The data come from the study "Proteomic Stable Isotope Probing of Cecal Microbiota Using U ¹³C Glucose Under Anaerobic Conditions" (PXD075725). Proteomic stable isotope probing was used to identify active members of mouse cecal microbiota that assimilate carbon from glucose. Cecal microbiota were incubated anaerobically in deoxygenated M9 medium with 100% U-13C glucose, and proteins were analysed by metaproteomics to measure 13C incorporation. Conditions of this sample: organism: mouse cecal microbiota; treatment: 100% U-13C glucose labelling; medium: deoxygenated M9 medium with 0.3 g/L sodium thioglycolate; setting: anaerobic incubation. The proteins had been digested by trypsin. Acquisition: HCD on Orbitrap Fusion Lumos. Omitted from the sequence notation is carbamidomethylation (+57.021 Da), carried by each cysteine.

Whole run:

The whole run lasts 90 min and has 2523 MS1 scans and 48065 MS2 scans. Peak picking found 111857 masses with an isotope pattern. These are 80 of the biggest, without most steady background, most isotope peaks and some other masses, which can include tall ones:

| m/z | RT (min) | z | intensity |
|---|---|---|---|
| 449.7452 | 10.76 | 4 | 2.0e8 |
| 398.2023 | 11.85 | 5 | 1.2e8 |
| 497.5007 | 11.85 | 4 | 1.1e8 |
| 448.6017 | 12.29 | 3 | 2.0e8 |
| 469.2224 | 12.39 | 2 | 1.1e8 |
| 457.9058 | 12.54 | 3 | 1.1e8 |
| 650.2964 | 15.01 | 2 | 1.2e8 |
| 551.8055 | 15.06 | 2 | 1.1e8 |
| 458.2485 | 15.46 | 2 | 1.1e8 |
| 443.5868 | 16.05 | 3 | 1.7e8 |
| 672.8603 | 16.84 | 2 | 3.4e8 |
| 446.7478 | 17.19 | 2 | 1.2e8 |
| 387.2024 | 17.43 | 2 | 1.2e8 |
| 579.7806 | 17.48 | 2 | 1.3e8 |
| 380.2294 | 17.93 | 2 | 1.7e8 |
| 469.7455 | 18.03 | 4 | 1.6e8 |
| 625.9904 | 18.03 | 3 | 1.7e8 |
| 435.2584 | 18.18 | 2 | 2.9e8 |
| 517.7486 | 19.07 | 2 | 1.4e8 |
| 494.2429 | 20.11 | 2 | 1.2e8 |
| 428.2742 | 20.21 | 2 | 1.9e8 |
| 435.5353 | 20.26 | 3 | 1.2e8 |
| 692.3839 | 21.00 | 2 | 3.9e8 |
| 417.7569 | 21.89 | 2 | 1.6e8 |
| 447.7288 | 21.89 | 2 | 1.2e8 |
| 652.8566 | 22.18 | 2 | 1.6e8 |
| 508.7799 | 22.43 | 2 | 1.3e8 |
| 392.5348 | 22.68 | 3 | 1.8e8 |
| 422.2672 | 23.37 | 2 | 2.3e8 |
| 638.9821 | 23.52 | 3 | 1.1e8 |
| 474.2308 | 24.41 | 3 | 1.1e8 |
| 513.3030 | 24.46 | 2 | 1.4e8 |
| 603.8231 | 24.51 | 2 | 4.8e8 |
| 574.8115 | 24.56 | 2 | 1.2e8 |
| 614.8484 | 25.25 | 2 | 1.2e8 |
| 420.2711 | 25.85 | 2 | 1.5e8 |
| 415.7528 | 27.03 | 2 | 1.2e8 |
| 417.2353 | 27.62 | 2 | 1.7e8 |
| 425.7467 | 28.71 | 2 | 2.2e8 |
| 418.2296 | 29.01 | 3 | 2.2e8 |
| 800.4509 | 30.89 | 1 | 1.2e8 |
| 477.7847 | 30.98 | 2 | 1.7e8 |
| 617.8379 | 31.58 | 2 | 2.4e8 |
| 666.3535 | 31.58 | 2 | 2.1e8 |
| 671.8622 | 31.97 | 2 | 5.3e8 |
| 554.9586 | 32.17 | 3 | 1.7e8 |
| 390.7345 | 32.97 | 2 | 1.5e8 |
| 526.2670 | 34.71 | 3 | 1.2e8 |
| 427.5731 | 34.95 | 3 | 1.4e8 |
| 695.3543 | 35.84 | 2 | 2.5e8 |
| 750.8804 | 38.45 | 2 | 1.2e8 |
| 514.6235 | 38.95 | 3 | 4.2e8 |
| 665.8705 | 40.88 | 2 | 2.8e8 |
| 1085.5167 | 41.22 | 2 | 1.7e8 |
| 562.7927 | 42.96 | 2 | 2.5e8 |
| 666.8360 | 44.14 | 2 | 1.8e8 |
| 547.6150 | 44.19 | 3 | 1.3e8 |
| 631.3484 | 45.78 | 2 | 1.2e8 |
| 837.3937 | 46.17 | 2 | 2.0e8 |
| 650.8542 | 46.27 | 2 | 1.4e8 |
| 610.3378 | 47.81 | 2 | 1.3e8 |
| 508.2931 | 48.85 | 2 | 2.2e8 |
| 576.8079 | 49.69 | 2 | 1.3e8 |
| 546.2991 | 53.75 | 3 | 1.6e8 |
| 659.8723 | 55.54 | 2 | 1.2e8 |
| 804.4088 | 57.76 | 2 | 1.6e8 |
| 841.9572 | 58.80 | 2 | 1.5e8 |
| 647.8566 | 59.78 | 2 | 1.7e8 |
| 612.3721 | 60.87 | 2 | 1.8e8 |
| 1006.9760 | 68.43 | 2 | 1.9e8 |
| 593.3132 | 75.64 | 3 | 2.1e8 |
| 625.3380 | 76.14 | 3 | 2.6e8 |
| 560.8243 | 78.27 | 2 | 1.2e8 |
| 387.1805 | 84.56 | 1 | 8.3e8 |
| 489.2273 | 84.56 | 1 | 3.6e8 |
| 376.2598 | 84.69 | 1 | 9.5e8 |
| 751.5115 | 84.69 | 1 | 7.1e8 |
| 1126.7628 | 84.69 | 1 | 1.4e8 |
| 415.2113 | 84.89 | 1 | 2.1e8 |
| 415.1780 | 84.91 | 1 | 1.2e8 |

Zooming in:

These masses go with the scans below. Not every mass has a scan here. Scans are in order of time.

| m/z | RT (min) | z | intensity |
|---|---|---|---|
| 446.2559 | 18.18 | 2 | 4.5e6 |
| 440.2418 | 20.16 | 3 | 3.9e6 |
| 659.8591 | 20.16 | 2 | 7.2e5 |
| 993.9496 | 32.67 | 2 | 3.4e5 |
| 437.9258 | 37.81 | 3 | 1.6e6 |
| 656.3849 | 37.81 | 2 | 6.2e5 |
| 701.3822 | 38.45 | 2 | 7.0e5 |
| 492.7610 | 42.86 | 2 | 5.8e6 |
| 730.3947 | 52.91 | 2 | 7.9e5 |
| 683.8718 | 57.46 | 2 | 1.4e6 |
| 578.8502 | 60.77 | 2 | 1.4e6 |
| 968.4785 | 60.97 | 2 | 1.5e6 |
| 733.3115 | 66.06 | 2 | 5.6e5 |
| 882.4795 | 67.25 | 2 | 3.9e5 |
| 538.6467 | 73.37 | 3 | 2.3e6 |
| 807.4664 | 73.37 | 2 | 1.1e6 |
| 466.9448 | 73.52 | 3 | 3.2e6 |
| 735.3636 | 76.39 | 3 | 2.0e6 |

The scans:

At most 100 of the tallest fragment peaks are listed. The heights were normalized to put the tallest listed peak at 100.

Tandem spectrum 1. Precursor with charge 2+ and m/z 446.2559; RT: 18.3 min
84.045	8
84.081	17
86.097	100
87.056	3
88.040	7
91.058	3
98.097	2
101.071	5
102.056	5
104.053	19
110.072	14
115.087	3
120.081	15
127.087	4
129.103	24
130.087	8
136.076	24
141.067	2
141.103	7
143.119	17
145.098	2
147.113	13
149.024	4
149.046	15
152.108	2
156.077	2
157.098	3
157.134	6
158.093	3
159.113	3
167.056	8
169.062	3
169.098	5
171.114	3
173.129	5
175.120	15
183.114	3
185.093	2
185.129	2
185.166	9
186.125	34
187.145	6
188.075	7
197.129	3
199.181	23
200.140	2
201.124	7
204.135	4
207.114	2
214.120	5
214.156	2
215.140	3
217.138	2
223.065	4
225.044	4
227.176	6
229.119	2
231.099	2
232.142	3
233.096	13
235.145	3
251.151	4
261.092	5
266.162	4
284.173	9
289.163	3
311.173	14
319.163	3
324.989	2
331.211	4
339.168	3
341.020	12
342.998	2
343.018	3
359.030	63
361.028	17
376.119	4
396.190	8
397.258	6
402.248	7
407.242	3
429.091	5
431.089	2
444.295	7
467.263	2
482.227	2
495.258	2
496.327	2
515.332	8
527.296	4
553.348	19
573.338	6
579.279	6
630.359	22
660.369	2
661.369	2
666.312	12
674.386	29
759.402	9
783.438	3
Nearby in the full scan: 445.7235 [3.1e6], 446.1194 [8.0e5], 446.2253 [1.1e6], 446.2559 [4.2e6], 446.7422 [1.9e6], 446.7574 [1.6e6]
Peak labels: 147.113 y1 +K | 284.173 y2 +H | 397.258 y3 +I | 496.327 y4 +V | 553.348 y5 +G | 169.062 b2 +[Gln->pyro-Glu]-QG | 339.168 b4 +GI | 396.190 b5 +G | 495.258 b6 +V | 129.103 y1-H2O | 130.087 y1-NH3 | 266.162 y2-H2O | 84.045 a1 | 141.067 a2 | 311.173 a4 | 467.263 a6 | 407.242 internal-GVIH | 84.081 K-NH3 immonium | 86.097 L/I immonium | 101.071 Q immonium | 110.072 H immonium
Best match: [Gln->pyro-Glu]-QGGIGVIHK
Estimated probability: 99%
Lower-ranked matches: none found

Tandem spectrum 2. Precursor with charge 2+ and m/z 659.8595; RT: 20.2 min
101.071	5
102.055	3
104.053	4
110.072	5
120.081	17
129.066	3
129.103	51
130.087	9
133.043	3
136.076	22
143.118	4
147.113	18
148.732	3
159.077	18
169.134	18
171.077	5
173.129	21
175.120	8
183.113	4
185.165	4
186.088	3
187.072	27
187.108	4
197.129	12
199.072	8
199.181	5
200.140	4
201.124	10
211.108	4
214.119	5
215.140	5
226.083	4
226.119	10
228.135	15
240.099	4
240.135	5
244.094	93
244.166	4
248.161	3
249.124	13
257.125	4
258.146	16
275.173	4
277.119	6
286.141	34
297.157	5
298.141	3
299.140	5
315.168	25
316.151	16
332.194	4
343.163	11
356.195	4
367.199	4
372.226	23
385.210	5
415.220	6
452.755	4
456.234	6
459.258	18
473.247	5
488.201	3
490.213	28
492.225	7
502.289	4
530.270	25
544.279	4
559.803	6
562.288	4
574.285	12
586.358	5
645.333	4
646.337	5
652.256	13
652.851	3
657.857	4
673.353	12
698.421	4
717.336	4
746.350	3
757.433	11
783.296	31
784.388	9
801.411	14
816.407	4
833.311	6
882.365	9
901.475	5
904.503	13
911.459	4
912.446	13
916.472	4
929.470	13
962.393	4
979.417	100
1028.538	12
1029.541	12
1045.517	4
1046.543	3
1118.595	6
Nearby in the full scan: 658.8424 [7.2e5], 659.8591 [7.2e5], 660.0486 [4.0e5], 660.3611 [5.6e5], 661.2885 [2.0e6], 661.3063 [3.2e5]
Peak labels: 175.120 y1 +R | 473.247 y5 | 530.270 y6 +G | 757.433 y8 +VK | 904.503 y9 +F | 452.755 y9++ | 502.289 y10++ +V | 1118.595 y11 +D | 559.803 y11++ | 201.124 b2 +TV | 316.151 b3 +D | 415.220 b4 +V | 562.288 b5 +F | 257.125 y6-NH3++ | 183.113 b2-H2O | 298.141 b3-H2O | 544.279 b5-H2O | 173.129 a2 | 120.081 F immonium
Best match: TVDVFVKGPGSGR
Estimated probability: 99%
Lower-ranked matches: none found

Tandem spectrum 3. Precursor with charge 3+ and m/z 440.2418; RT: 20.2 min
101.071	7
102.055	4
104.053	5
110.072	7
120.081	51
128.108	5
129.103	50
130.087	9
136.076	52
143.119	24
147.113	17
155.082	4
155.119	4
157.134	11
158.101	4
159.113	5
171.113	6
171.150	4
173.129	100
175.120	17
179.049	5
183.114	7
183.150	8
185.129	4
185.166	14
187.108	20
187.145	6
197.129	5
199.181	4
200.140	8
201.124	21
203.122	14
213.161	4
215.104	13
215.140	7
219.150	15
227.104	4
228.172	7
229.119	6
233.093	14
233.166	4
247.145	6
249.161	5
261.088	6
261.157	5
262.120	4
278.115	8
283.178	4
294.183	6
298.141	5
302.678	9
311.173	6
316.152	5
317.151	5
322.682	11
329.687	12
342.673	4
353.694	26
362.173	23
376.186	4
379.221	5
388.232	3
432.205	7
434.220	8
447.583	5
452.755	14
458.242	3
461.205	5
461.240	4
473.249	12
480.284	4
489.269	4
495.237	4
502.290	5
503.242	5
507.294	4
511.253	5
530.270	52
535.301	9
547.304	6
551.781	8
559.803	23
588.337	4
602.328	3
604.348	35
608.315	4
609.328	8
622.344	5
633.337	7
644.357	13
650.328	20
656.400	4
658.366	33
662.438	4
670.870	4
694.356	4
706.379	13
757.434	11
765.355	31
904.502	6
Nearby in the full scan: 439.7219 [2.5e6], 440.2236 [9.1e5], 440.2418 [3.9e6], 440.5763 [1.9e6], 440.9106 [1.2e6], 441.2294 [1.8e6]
Same neutral mass as scan 2, in a different charge state and at about the same time. Shared peaks include that scan's y1, y5, y6, y8, y9, y9++, y10++ and y11++.
Peak labels: 175.120 y1 +R | 473.249 y5 | 530.270 y6 +G | 658.366 y7 +K | 329.687 y7++ | 757.434 y8 +V | 379.221 y8++ | 904.502 y9 +F | 452.755 y9++ | 502.290 y10++ +V | 559.803 y11++ +D | 201.124 b2 +TV | 316.152 b3 +D | 183.114 b2-H2O | 298.141 b3-H2O | 173.129 a2 | 283.178 internal-KGP | 362.173 internal-DVF | 461.240 internal-VDVF | 120.081 F immonium
Best match: TVDVFVKGPGSGR
Estimated probability: 99%
Lower-ranked matches: none found

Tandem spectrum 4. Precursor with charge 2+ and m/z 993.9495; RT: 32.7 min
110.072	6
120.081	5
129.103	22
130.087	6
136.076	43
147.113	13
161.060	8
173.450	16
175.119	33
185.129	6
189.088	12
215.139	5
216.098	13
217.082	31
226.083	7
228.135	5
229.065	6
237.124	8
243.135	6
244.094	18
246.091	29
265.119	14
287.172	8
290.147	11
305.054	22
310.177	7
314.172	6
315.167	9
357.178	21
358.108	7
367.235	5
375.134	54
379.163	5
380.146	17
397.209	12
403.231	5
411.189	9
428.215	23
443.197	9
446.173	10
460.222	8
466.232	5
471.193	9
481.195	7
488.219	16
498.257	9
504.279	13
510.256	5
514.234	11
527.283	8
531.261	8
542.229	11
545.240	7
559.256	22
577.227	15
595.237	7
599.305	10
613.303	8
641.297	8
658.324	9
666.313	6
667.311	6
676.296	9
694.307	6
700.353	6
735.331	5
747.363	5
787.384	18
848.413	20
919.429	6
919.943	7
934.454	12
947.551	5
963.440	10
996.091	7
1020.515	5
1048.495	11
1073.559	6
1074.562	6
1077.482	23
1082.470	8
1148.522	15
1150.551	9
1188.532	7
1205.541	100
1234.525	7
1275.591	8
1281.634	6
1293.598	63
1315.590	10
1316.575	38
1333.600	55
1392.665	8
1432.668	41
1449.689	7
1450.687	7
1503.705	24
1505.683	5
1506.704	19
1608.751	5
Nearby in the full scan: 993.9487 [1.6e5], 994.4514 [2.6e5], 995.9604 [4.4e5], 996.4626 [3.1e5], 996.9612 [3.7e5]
Peak labels: 147.113 y1 +K | 310.177 y2 +Y | 397.209 y3 +S | 498.257 y4 +T | 599.305 y5 +T | 700.353 y6 +T | 787.384 y7 +S | 934.454 y8 +F | 1048.495 y9 +N | 1293.598 y12 +SGT | 1392.665 y13 +V | 1449.689 y14 +G | 1506.704 y15 +G | 217.082 b2 +SE | 380.146 b3 +Y | 481.195 b4 +T | 595.237 b6 +GG | 694.307 b7 +V | 129.103 y1-H2O | 130.087 y1-NH3 | 1275.591 y12-H2O | 1432.668 y14-NH3 | 577.227 b6-H2O | 676.296 b7-H2O | 189.088 a2 | 666.313 a7 | 216.098 internal-TGG | 315.167 internal-TGGV | 379.163 internal-YTGG | 120.081 F immonium | 136.076 Y immonium | 1450.687 y14 13C
Best match: SEYTGGVSGTNFSTTTSYK
Estimated probability: 99%
Lower-ranked matches: none found

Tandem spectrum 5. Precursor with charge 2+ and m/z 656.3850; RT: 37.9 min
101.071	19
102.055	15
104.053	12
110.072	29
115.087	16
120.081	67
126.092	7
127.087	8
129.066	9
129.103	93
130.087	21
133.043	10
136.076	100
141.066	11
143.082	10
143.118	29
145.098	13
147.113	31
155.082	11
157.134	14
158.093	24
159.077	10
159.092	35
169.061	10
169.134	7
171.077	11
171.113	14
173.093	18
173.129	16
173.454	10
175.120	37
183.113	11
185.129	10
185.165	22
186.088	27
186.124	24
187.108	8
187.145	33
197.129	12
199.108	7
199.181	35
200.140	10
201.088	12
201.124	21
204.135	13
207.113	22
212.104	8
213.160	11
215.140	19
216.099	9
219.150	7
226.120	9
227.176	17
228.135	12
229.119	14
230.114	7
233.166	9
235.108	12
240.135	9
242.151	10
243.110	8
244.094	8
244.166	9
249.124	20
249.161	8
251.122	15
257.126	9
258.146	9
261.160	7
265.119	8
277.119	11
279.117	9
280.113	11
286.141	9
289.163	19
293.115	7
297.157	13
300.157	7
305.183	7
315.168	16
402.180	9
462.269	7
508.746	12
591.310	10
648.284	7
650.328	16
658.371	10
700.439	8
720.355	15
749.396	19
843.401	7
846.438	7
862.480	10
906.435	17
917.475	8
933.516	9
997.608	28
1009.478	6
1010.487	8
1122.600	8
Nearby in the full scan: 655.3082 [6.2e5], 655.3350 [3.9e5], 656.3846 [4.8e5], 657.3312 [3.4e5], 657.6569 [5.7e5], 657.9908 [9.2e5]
Peak labels: 175.120 y1 +R | 700.439 y6 | 997.608 y9 +PTV | 186.124 b2 +GK | 315.168 b3 +E | 158.093 y1-NH3 | 297.157 b3-H2O | 102.055 E immonium
Best match: GKEPTVDALLIR
Estimated probability: 90%
Lower-ranked matches: none found

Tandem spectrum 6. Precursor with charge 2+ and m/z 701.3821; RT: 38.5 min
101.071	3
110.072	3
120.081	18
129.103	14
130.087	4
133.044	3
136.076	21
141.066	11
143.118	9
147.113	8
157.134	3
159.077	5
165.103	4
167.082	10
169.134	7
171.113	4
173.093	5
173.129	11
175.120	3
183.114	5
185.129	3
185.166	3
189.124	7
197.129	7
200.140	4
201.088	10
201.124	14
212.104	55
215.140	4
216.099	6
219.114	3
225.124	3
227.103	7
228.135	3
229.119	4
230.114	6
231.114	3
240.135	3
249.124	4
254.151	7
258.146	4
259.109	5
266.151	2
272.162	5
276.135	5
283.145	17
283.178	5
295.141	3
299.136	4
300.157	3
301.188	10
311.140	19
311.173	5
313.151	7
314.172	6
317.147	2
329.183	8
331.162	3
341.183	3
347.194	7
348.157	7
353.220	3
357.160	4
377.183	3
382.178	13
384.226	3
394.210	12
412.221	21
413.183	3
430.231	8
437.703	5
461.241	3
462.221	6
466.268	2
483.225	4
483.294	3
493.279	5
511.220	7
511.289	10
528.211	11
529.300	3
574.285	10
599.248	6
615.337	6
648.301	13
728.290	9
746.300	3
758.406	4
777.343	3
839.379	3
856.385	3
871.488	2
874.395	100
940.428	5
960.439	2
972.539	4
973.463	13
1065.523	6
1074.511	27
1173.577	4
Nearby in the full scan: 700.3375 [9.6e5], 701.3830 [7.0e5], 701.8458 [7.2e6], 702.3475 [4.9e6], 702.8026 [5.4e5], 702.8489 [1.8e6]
Peak labels: 147.113 y1 +K | 574.285 y5 | 758.406 y7 +AL | 871.488 y8 +I | 972.539 y9 +T | 216.099 b2 +SQ | 317.147 b3 +T | 430.231 b4 +L | 129.103 y1-H2O | 130.087 y1-NH3 | 258.146 y2-H2O | 299.136 b3-H2O | 412.221 b4-H2O | 101.071 Q immonium
Best match: SQTLTIALPSNEK
Estimated probability: 90%
Lower-ranked matches: none found

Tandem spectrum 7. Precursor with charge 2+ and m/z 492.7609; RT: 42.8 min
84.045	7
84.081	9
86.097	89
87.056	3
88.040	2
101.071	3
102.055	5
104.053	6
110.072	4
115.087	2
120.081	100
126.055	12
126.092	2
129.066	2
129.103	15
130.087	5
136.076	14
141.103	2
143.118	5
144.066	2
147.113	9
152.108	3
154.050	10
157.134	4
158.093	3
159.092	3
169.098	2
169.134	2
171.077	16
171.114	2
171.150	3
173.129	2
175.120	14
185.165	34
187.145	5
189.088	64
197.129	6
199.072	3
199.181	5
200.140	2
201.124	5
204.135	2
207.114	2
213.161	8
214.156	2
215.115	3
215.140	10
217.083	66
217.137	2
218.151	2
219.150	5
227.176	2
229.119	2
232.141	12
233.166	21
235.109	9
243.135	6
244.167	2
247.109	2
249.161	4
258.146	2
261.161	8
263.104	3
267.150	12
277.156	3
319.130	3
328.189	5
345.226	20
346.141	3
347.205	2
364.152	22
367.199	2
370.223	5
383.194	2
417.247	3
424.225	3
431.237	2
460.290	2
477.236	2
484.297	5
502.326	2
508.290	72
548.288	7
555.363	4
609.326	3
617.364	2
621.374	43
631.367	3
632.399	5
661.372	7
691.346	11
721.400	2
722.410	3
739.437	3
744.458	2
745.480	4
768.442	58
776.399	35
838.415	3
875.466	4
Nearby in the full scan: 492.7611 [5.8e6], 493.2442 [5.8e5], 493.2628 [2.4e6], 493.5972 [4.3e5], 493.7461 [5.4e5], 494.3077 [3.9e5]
Peak labels: 175.120 y1 +R | 232.141 y2 +G | 345.226 y3 +L | 508.290 y4 +Y | 621.374 y5 +L | 768.442 y6 +F | 217.083 b2 +SE | 364.152 b3 +F | 477.236 b4 +L | 158.093 y1-NH3 | 215.115 y2-NH3 | 199.072 b2-H2O | 346.141 b3-H2O | 189.088 a2 | 143.118 internal-LG-CO | 171.114 internal-LG | 233.166 internal-FL-CO | 249.161 internal-LY-CO | 261.161 internal-FL | 277.156 internal-LY | 424.225 internal-FLY | 84.045 E-H2O immonium | 86.097 L/I immonium | 102.055 E immonium | 120.081 F immonium | 136.076 Y immonium
Best match: SEFLYLGR
Estimated probability: 99%
Lower-ranked matches: none found

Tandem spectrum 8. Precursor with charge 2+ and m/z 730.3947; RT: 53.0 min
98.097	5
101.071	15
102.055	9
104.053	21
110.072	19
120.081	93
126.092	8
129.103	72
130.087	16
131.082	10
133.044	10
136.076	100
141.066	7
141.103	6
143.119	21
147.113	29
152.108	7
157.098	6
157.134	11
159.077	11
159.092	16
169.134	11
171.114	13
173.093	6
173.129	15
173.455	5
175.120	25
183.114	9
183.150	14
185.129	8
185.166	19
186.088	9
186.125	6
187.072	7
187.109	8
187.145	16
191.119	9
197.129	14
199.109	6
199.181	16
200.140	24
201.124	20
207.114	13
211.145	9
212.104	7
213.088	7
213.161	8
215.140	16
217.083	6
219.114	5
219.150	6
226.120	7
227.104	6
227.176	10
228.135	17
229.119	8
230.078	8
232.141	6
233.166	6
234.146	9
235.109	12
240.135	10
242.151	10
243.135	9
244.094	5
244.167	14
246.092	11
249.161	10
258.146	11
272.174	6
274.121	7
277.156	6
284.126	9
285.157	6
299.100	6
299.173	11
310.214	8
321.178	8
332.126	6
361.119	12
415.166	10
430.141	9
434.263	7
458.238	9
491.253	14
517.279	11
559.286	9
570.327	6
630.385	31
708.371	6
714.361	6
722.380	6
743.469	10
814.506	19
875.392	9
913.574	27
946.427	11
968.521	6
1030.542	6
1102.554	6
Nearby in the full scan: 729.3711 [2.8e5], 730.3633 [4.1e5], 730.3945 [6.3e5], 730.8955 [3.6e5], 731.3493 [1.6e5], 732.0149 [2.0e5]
Peak labels: 147.113 y1 +K | 234.146 y2 +S | 321.178 y3 +S | 434.263 y4 +I | 630.385 y6 +PV | 743.469 y7 +L | 814.506 y8 +A | 913.574 y9 +V | 246.092 b2 +MN | 361.119 b3 +D | 129.103 y1-H2O | 130.087 y1-NH3 | 430.141 b4-H2O | 104.053 M immonium
Best match: MNDSVVALPVISSK
Estimated probability: 99%
Lower-ranked matches: none found
Probably mixed in: LSAQGIPMADYVASNDTPEGR, 3+, precursor 731.35. Ions: 175.120 y1 | 201.124 b2 | 232.141 y2 | 458.238 y4 | 559.286 y5 | 570.327 b6 | 875.392 y8 | 946.427 y9

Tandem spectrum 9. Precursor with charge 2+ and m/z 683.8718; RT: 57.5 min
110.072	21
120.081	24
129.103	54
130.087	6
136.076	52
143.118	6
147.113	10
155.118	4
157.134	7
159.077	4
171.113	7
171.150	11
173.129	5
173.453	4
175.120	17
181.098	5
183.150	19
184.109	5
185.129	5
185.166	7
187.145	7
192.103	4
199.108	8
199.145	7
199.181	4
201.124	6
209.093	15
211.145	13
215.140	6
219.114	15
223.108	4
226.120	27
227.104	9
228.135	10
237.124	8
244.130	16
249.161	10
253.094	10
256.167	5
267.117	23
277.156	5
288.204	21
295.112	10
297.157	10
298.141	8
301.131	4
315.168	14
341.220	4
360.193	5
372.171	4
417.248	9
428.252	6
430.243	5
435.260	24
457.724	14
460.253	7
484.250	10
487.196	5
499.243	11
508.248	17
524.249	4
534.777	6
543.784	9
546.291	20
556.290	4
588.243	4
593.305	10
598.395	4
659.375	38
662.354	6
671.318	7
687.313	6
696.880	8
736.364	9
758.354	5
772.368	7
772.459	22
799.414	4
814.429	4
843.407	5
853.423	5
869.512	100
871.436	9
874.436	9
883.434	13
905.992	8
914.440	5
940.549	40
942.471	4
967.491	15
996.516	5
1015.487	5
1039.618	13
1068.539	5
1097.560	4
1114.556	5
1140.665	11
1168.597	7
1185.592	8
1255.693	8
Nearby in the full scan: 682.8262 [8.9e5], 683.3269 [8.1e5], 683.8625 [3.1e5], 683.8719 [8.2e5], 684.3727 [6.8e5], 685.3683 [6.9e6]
Peak labels: 175.120 y1 +R | 460.253 y4 +PST | 736.364 y6 +FE | 883.434 y7 +F | 996.516 y8 +L | 1097.560 y9 +T | 1168.597 y10 +A | 199.145 b2 +VV | 171.150 a2 | 120.081 F immonium
Best match: VVATLFFEPSTR
Estimated probability: 90%
Lower-ranked matches: none found

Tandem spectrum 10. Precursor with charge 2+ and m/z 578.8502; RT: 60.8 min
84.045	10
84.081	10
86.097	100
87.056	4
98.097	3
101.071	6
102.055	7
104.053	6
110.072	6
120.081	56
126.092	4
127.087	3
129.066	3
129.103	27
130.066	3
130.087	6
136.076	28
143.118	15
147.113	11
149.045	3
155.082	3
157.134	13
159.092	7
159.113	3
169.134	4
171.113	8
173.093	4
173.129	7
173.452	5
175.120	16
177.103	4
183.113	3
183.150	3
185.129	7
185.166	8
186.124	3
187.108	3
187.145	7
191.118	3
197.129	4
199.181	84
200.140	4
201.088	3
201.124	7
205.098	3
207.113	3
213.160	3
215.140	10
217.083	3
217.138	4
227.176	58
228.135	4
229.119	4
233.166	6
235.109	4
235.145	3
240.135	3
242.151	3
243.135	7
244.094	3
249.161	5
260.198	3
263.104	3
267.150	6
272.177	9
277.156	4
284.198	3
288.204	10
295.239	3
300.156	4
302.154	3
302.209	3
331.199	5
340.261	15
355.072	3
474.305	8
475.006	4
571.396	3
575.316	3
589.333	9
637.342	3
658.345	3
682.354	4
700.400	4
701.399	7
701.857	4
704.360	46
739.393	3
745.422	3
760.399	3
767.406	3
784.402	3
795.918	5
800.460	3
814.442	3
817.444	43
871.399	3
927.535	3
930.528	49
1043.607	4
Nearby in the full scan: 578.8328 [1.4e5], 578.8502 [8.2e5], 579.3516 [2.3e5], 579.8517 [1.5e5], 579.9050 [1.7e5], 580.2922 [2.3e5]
Peak labels: 175.120 y1 +R | 474.305 y4 +SIV | 589.333 y5 +D | 704.360 y6 +D | 817.444 y7 +I | 930.528 y8 +L | 1043.607 y9 +L | 227.176 b2 +LL | 340.261 b3 +L | 199.181 a2 | 173.129 internal-SI-CO | 183.113 internal-SI-H2O | 185.166 internal-IV-CO | 201.124 internal-SI | 213.160 internal-IV | 229.119 internal-ID | 86.097 L/I immonium
Best match: LLLIDDSIVR
Estimated probability: 99%
Lower-ranked matches: none found

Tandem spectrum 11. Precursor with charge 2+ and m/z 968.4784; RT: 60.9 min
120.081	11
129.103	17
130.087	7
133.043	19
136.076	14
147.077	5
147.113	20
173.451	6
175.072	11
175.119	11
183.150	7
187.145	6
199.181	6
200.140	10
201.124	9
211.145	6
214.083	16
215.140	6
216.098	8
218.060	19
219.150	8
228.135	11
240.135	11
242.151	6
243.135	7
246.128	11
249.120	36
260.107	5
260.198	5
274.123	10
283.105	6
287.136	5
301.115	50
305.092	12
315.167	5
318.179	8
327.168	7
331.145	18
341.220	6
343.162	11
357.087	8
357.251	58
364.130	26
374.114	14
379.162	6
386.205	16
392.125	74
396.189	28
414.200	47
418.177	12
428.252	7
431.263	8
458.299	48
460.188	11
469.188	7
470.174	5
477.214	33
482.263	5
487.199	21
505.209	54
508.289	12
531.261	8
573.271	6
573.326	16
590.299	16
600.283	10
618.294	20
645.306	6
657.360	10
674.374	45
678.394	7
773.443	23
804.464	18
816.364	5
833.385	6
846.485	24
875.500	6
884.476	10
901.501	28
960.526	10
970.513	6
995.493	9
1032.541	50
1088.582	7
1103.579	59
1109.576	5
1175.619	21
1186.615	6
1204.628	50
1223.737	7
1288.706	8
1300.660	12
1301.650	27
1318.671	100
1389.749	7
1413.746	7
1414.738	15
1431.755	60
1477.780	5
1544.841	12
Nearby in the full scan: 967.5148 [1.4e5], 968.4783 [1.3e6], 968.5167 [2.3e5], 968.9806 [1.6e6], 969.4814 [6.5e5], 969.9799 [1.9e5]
Peak labels: 147.113 y1 +K | 260.198 y2 +L | 357.251 y3 +P | 458.299 y4 +T | 573.326 y5 +D | 674.374 y6 +T | 773.443 y7 +V | 901.501 y8 +Q | 1032.541 y9 +M | 1103.579 y10 +A | 1204.628 y11 +T | 1318.671 y12 +N | 1431.755 y13 +I | 1544.841 y14 +I | 175.072 b2 +SS | 392.125 b4 +GC | 505.209 b5 +I | 618.294 b6 +I | 833.385 b8 +NT | 129.103 y1-H2O | 130.087 y1-NH3 | 884.476 y8-NH3 | 1186.615 y11-H2O | 1300.660 y12-H2O | 1301.650 y12-NH3 | 1413.746 y13-H2O | 1414.738 y13-NH3 | 214.083 b3-H2O | 374.114 b4-H2O | 487.199 b5-H2O | 600.283 b6-H2O | 816.364 b8-NH3 | 147.077 a2 | 364.130 a4 | 477.214 a5 | 590.299 a6 | 183.150 internal-PL-CO | 200.140 internal-IN-CO | 201.124 internal-VT | 211.145 internal-PL | 216.098 internal-NT | 218.060 internal-GC | 228.135 internal-IN | 246.128 internal-CI-CO | 260.107 internal-MQ | 274.123 internal-CI | 287.136 internal-NTA | 305.092 internal-SGC | 331.145 internal-GCI | 341.220 internal-IIN | 418.177 internal-SGCI | 133.043 C(cam) immonium
Best match: SSGCIINTAMQVTDTPLK
Estimated probability: 99%
Lower-ranked matches: none found

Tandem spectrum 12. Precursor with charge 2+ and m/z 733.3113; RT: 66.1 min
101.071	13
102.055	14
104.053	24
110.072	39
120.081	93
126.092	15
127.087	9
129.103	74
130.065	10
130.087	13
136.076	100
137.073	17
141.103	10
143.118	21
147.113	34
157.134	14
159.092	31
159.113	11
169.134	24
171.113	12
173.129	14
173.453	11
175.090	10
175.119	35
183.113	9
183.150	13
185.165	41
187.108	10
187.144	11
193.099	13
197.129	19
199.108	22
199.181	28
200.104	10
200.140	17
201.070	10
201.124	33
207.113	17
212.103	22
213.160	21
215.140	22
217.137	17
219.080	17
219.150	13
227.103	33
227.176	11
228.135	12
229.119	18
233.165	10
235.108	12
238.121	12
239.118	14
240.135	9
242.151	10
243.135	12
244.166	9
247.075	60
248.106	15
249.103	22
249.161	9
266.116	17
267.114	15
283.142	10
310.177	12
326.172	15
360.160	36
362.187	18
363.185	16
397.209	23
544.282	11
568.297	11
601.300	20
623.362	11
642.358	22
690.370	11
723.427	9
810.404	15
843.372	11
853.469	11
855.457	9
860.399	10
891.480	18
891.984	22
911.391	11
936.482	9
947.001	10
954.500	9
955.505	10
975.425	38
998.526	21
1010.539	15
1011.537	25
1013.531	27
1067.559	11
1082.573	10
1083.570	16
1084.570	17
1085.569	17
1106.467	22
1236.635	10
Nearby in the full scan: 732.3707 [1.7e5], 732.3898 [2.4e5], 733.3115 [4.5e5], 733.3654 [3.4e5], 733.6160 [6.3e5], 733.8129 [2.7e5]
Peak labels: 147.113 y1 +K | 310.177 y2 +Y | 397.209 y3 +S | 544.282 y4 +F | 601.300 y5 +G | 860.399 y7 +QM | 975.425 y8 +D | 1106.467 y9 +M | 247.075 b2 +MD | 360.160 b3 +L | 129.103 y1-H2O | 130.087 y1-NH3 | 843.372 y7-NH3 | 219.080 a2 | 101.071 Q immonium | 104.053 M immonium | 120.081 F immonium | 136.076 Y immonium
Best match: MDLMDQMGFSYK
Estimated probability: 99%
Lower-ranked matches: none found

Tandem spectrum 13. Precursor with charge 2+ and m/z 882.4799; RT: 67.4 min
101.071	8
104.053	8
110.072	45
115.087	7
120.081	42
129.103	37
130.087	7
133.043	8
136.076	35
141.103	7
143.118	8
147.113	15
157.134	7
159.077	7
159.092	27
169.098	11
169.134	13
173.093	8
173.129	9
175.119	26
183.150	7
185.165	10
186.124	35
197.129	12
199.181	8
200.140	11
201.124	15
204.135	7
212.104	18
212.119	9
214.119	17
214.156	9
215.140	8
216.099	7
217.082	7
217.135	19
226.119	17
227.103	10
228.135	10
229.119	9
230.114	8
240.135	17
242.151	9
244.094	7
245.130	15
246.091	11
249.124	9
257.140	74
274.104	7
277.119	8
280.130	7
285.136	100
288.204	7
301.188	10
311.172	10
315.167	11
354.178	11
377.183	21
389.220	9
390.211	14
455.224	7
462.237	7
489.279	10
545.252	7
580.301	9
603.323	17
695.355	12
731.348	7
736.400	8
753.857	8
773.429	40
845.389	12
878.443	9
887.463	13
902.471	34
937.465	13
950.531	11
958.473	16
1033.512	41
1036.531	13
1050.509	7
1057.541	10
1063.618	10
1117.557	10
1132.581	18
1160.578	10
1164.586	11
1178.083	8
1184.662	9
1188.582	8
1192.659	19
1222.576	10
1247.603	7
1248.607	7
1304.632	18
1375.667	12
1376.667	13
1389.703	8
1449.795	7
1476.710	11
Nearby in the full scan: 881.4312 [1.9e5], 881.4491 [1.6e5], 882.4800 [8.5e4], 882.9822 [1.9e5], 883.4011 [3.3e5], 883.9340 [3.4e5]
Peak labels: 580.301 y5 | 736.400 y6 +R | 950.531 y8 +TL | 1063.618 y9 +L | 1192.659 y10 +E | 1449.795 y13 +GTV | 214.119 b2 +NV | 315.167 b3 +T | 1184.662 b11 | 354.178 b4-H2O | 455.224 b5-H2O | 186.124 a2 | 136.076 Y immonium
Best match: NVTGTVELTLRPLSYT
Estimated probability: 75%
Lower-ranked matches: none of these, probability 25%

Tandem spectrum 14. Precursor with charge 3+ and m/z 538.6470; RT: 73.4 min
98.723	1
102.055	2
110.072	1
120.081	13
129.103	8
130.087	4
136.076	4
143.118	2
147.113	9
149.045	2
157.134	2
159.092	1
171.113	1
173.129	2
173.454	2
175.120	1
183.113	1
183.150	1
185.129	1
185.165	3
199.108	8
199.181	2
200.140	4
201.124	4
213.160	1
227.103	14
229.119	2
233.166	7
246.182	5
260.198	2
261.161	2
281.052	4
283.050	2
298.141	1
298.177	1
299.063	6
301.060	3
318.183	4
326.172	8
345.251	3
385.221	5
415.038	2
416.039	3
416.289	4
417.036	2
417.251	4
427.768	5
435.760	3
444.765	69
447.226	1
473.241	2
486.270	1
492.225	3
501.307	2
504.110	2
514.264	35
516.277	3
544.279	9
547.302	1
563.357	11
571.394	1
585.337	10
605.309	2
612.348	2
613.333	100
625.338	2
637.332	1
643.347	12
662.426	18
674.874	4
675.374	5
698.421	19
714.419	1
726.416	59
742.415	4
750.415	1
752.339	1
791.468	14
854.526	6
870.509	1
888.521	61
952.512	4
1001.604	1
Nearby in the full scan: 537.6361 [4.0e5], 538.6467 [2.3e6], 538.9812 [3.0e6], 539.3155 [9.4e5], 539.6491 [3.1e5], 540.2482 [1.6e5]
Peak labels: 147.113 y1 +K | 246.182 y2 +V | 345.251 y3 +V | 173.129 y3++ | 416.289 y4 +A | 563.357 y5 +F | 662.426 y6 +V | 791.468 y7 +E | 888.521 y8 +P | 444.765 y8++ | 1001.604 y9 +L | 501.307 y9++ | 385.221 b3 +RLD | 514.264 b4 +E | 613.333 b5 +V | 726.416 b6 +L | 952.512 b8 +PE | 129.103 y1-H2O | 130.087 y1-NH3 | 870.509 y8-H2O | 435.760 y8-H2O++ | 486.270 a4 | 585.337 a5 | 698.421 a6 | 143.118 internal-AV-CO | 171.113 internal-AV | 185.165 internal-VL-CO | 199.108 internal-PE-CO | 201.124 internal-LD-CO | 213.160 internal-VL | 227.103 internal-PE | 229.119 internal-LD | 318.183 internal-VFA | 326.172 internal-PEV | 417.251 internal-VFAV | 447.226 internal-EVFA | 473.241 internal-PEVF | 544.279 internal-PEVFA | 643.347 internal-PEVFAV | 102.055 E immonium | 120.081 F immonium
Best match: RLDEVLPEVFAVVK
Estimated probability: 99%
Lower-ranked matches: none found

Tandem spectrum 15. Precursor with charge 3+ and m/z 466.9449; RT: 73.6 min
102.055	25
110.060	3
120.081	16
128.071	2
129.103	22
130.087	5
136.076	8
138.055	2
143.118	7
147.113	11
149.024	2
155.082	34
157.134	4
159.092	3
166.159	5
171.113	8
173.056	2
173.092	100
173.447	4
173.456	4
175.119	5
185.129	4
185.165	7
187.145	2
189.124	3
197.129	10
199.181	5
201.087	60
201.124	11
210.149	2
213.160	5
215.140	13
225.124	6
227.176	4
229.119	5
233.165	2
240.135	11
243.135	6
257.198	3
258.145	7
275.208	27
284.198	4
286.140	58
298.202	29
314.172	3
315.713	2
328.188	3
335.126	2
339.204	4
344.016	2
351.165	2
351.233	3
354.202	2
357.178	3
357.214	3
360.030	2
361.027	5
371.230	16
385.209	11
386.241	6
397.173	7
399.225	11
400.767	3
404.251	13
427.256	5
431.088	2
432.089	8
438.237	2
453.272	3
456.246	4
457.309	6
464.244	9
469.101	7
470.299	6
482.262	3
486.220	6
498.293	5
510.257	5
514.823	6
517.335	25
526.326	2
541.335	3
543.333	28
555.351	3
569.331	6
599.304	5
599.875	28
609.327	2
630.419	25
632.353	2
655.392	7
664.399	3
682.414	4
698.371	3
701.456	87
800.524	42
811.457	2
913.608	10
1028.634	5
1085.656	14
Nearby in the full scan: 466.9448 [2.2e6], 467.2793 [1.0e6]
Peak labels: 147.113 y1 +K | 275.208 y2 +K | 404.251 y3 +E | 517.335 y4 +L | 630.419 y5 +L | 315.713 y5++ | 701.456 y6 +A | 351.233 y6++ | 800.524 y7 +V | 400.767 y7++ | 913.608 y8 +L | 457.309 y8++ | 1028.634 y9 +D | 514.823 y9++ | 1085.656 y10 +G | 543.333 y10++ | 599.875 y11++ +L | 664.399 y12++ +E | 201.087 b2 +AE | 314.172 b3 +L | 486.220 b5 +GD | 599.304 b6 +L | 698.371 b7 +V | 129.103 y1-H2O | 130.087 y1-NH3 | 257.198 y2-H2O | 386.241 y3-H2O | 655.392 y12-H2O++ | 173.092 a2 | 143.118 internal-LG-CO | 157.134 internal-AL-CO | 171.113 internal-LG | 173.056 internal-GD | 185.129 internal-AL | 185.165 internal-LV-CO | 199.181 internal-LL-CO | 201.124 internal-DL-CO | 213.160 internal-LV | 215.140 internal-EL-CO | 225.124 internal-EL-H2O | 227.176 internal-LL | 229.119 internal-DL | 240.135 internal-EK-H2O | 243.135 internal-EL | 258.145 internal-EK | 284.198 internal-LVA | 286.140 internal-LGD | 328.188 internal-DLV | 371.230 internal-LEK | 385.209 internal-GDLV | 399.225 internal-LGDL | 427.256 internal-ALLE | 102.055 E immonium
Best match: AELGDLVALLEKK
Estimated probability: 99%
Lower-ranked matches: none found

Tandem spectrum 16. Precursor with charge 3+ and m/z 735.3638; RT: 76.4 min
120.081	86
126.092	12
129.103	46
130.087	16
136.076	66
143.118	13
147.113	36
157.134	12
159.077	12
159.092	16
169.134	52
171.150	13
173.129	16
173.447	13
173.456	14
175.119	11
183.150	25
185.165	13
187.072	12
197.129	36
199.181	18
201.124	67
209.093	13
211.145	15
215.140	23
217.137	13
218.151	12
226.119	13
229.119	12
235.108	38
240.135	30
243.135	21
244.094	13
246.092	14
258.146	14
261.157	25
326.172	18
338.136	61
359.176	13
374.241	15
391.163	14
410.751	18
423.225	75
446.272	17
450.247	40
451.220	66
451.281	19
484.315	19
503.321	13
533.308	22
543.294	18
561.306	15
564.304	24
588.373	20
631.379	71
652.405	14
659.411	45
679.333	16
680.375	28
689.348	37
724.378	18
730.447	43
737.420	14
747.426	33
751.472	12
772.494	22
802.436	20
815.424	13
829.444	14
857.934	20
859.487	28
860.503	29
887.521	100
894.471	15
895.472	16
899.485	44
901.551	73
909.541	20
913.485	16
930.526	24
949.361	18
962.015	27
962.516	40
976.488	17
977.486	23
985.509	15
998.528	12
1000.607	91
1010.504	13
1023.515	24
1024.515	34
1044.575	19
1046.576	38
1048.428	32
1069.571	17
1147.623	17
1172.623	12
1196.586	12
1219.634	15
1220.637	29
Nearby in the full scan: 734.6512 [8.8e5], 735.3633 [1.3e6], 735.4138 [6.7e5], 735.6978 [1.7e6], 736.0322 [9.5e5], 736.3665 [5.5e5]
Peak labels: 175.119 y1 +R | 724.378 y6 | 1010.504 y9 +TAN | 1196.586 y10 +W | 857.934 y14++ | 391.163 b3 +DFQ | 235.108 a2 | 120.081 F immonium | 136.076 Y immonium | 159.092 W immonium
Best match: DFQVLEYIWTANPEHSVR
Estimated probability: 55%
Lower-ranked matches: none of these, probability 45%
Probably mixed in: EPEIIDIATLLNK, 2+, precursor 734.92. Ions: 147.113 y1 | 261.157 y2 | 374.241 y3 | 588.373 y5 | 659.411 y6 | 772.494 y7 | 887.521 y8 | 1000.607 y9

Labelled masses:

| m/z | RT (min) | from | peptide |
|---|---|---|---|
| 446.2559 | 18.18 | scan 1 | [Gln->pyro-Glu]-QGGIGVIHK |
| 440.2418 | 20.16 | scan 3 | TVDVFVKGPGSGR |
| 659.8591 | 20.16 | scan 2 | TVDVFVKGPGSGR |
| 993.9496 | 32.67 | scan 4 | SEYTGGVSGTNFSTTTSYK |
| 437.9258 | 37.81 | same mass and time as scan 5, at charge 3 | GKEPTVDALLIR |
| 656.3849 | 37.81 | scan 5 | GKEPTVDALLIR |
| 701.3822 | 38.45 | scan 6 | SQTLTIALPSNEK |
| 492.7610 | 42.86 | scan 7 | SEFLYLGR |
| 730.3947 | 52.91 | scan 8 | MNDSVVALPVISSK |
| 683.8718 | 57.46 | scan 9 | VVATLFFEPSTR |
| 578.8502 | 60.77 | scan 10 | LLLIDDSIVR |
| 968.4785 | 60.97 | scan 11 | SSGCIINTAMQVTDTPLK |
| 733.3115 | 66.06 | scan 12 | MDLMDQMGFSYK |
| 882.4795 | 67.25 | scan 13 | NVTGTVELTLRPLSYT (uncertain) |
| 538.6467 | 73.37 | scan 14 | RLDEVLPEVFAVVK |
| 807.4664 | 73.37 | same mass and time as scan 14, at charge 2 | RLDEVLPEVFAVVK |
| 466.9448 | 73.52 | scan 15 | AELGDLVALLEKK |
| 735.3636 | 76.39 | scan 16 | DFQVLEYIWTANPEHSVR (uncertain) |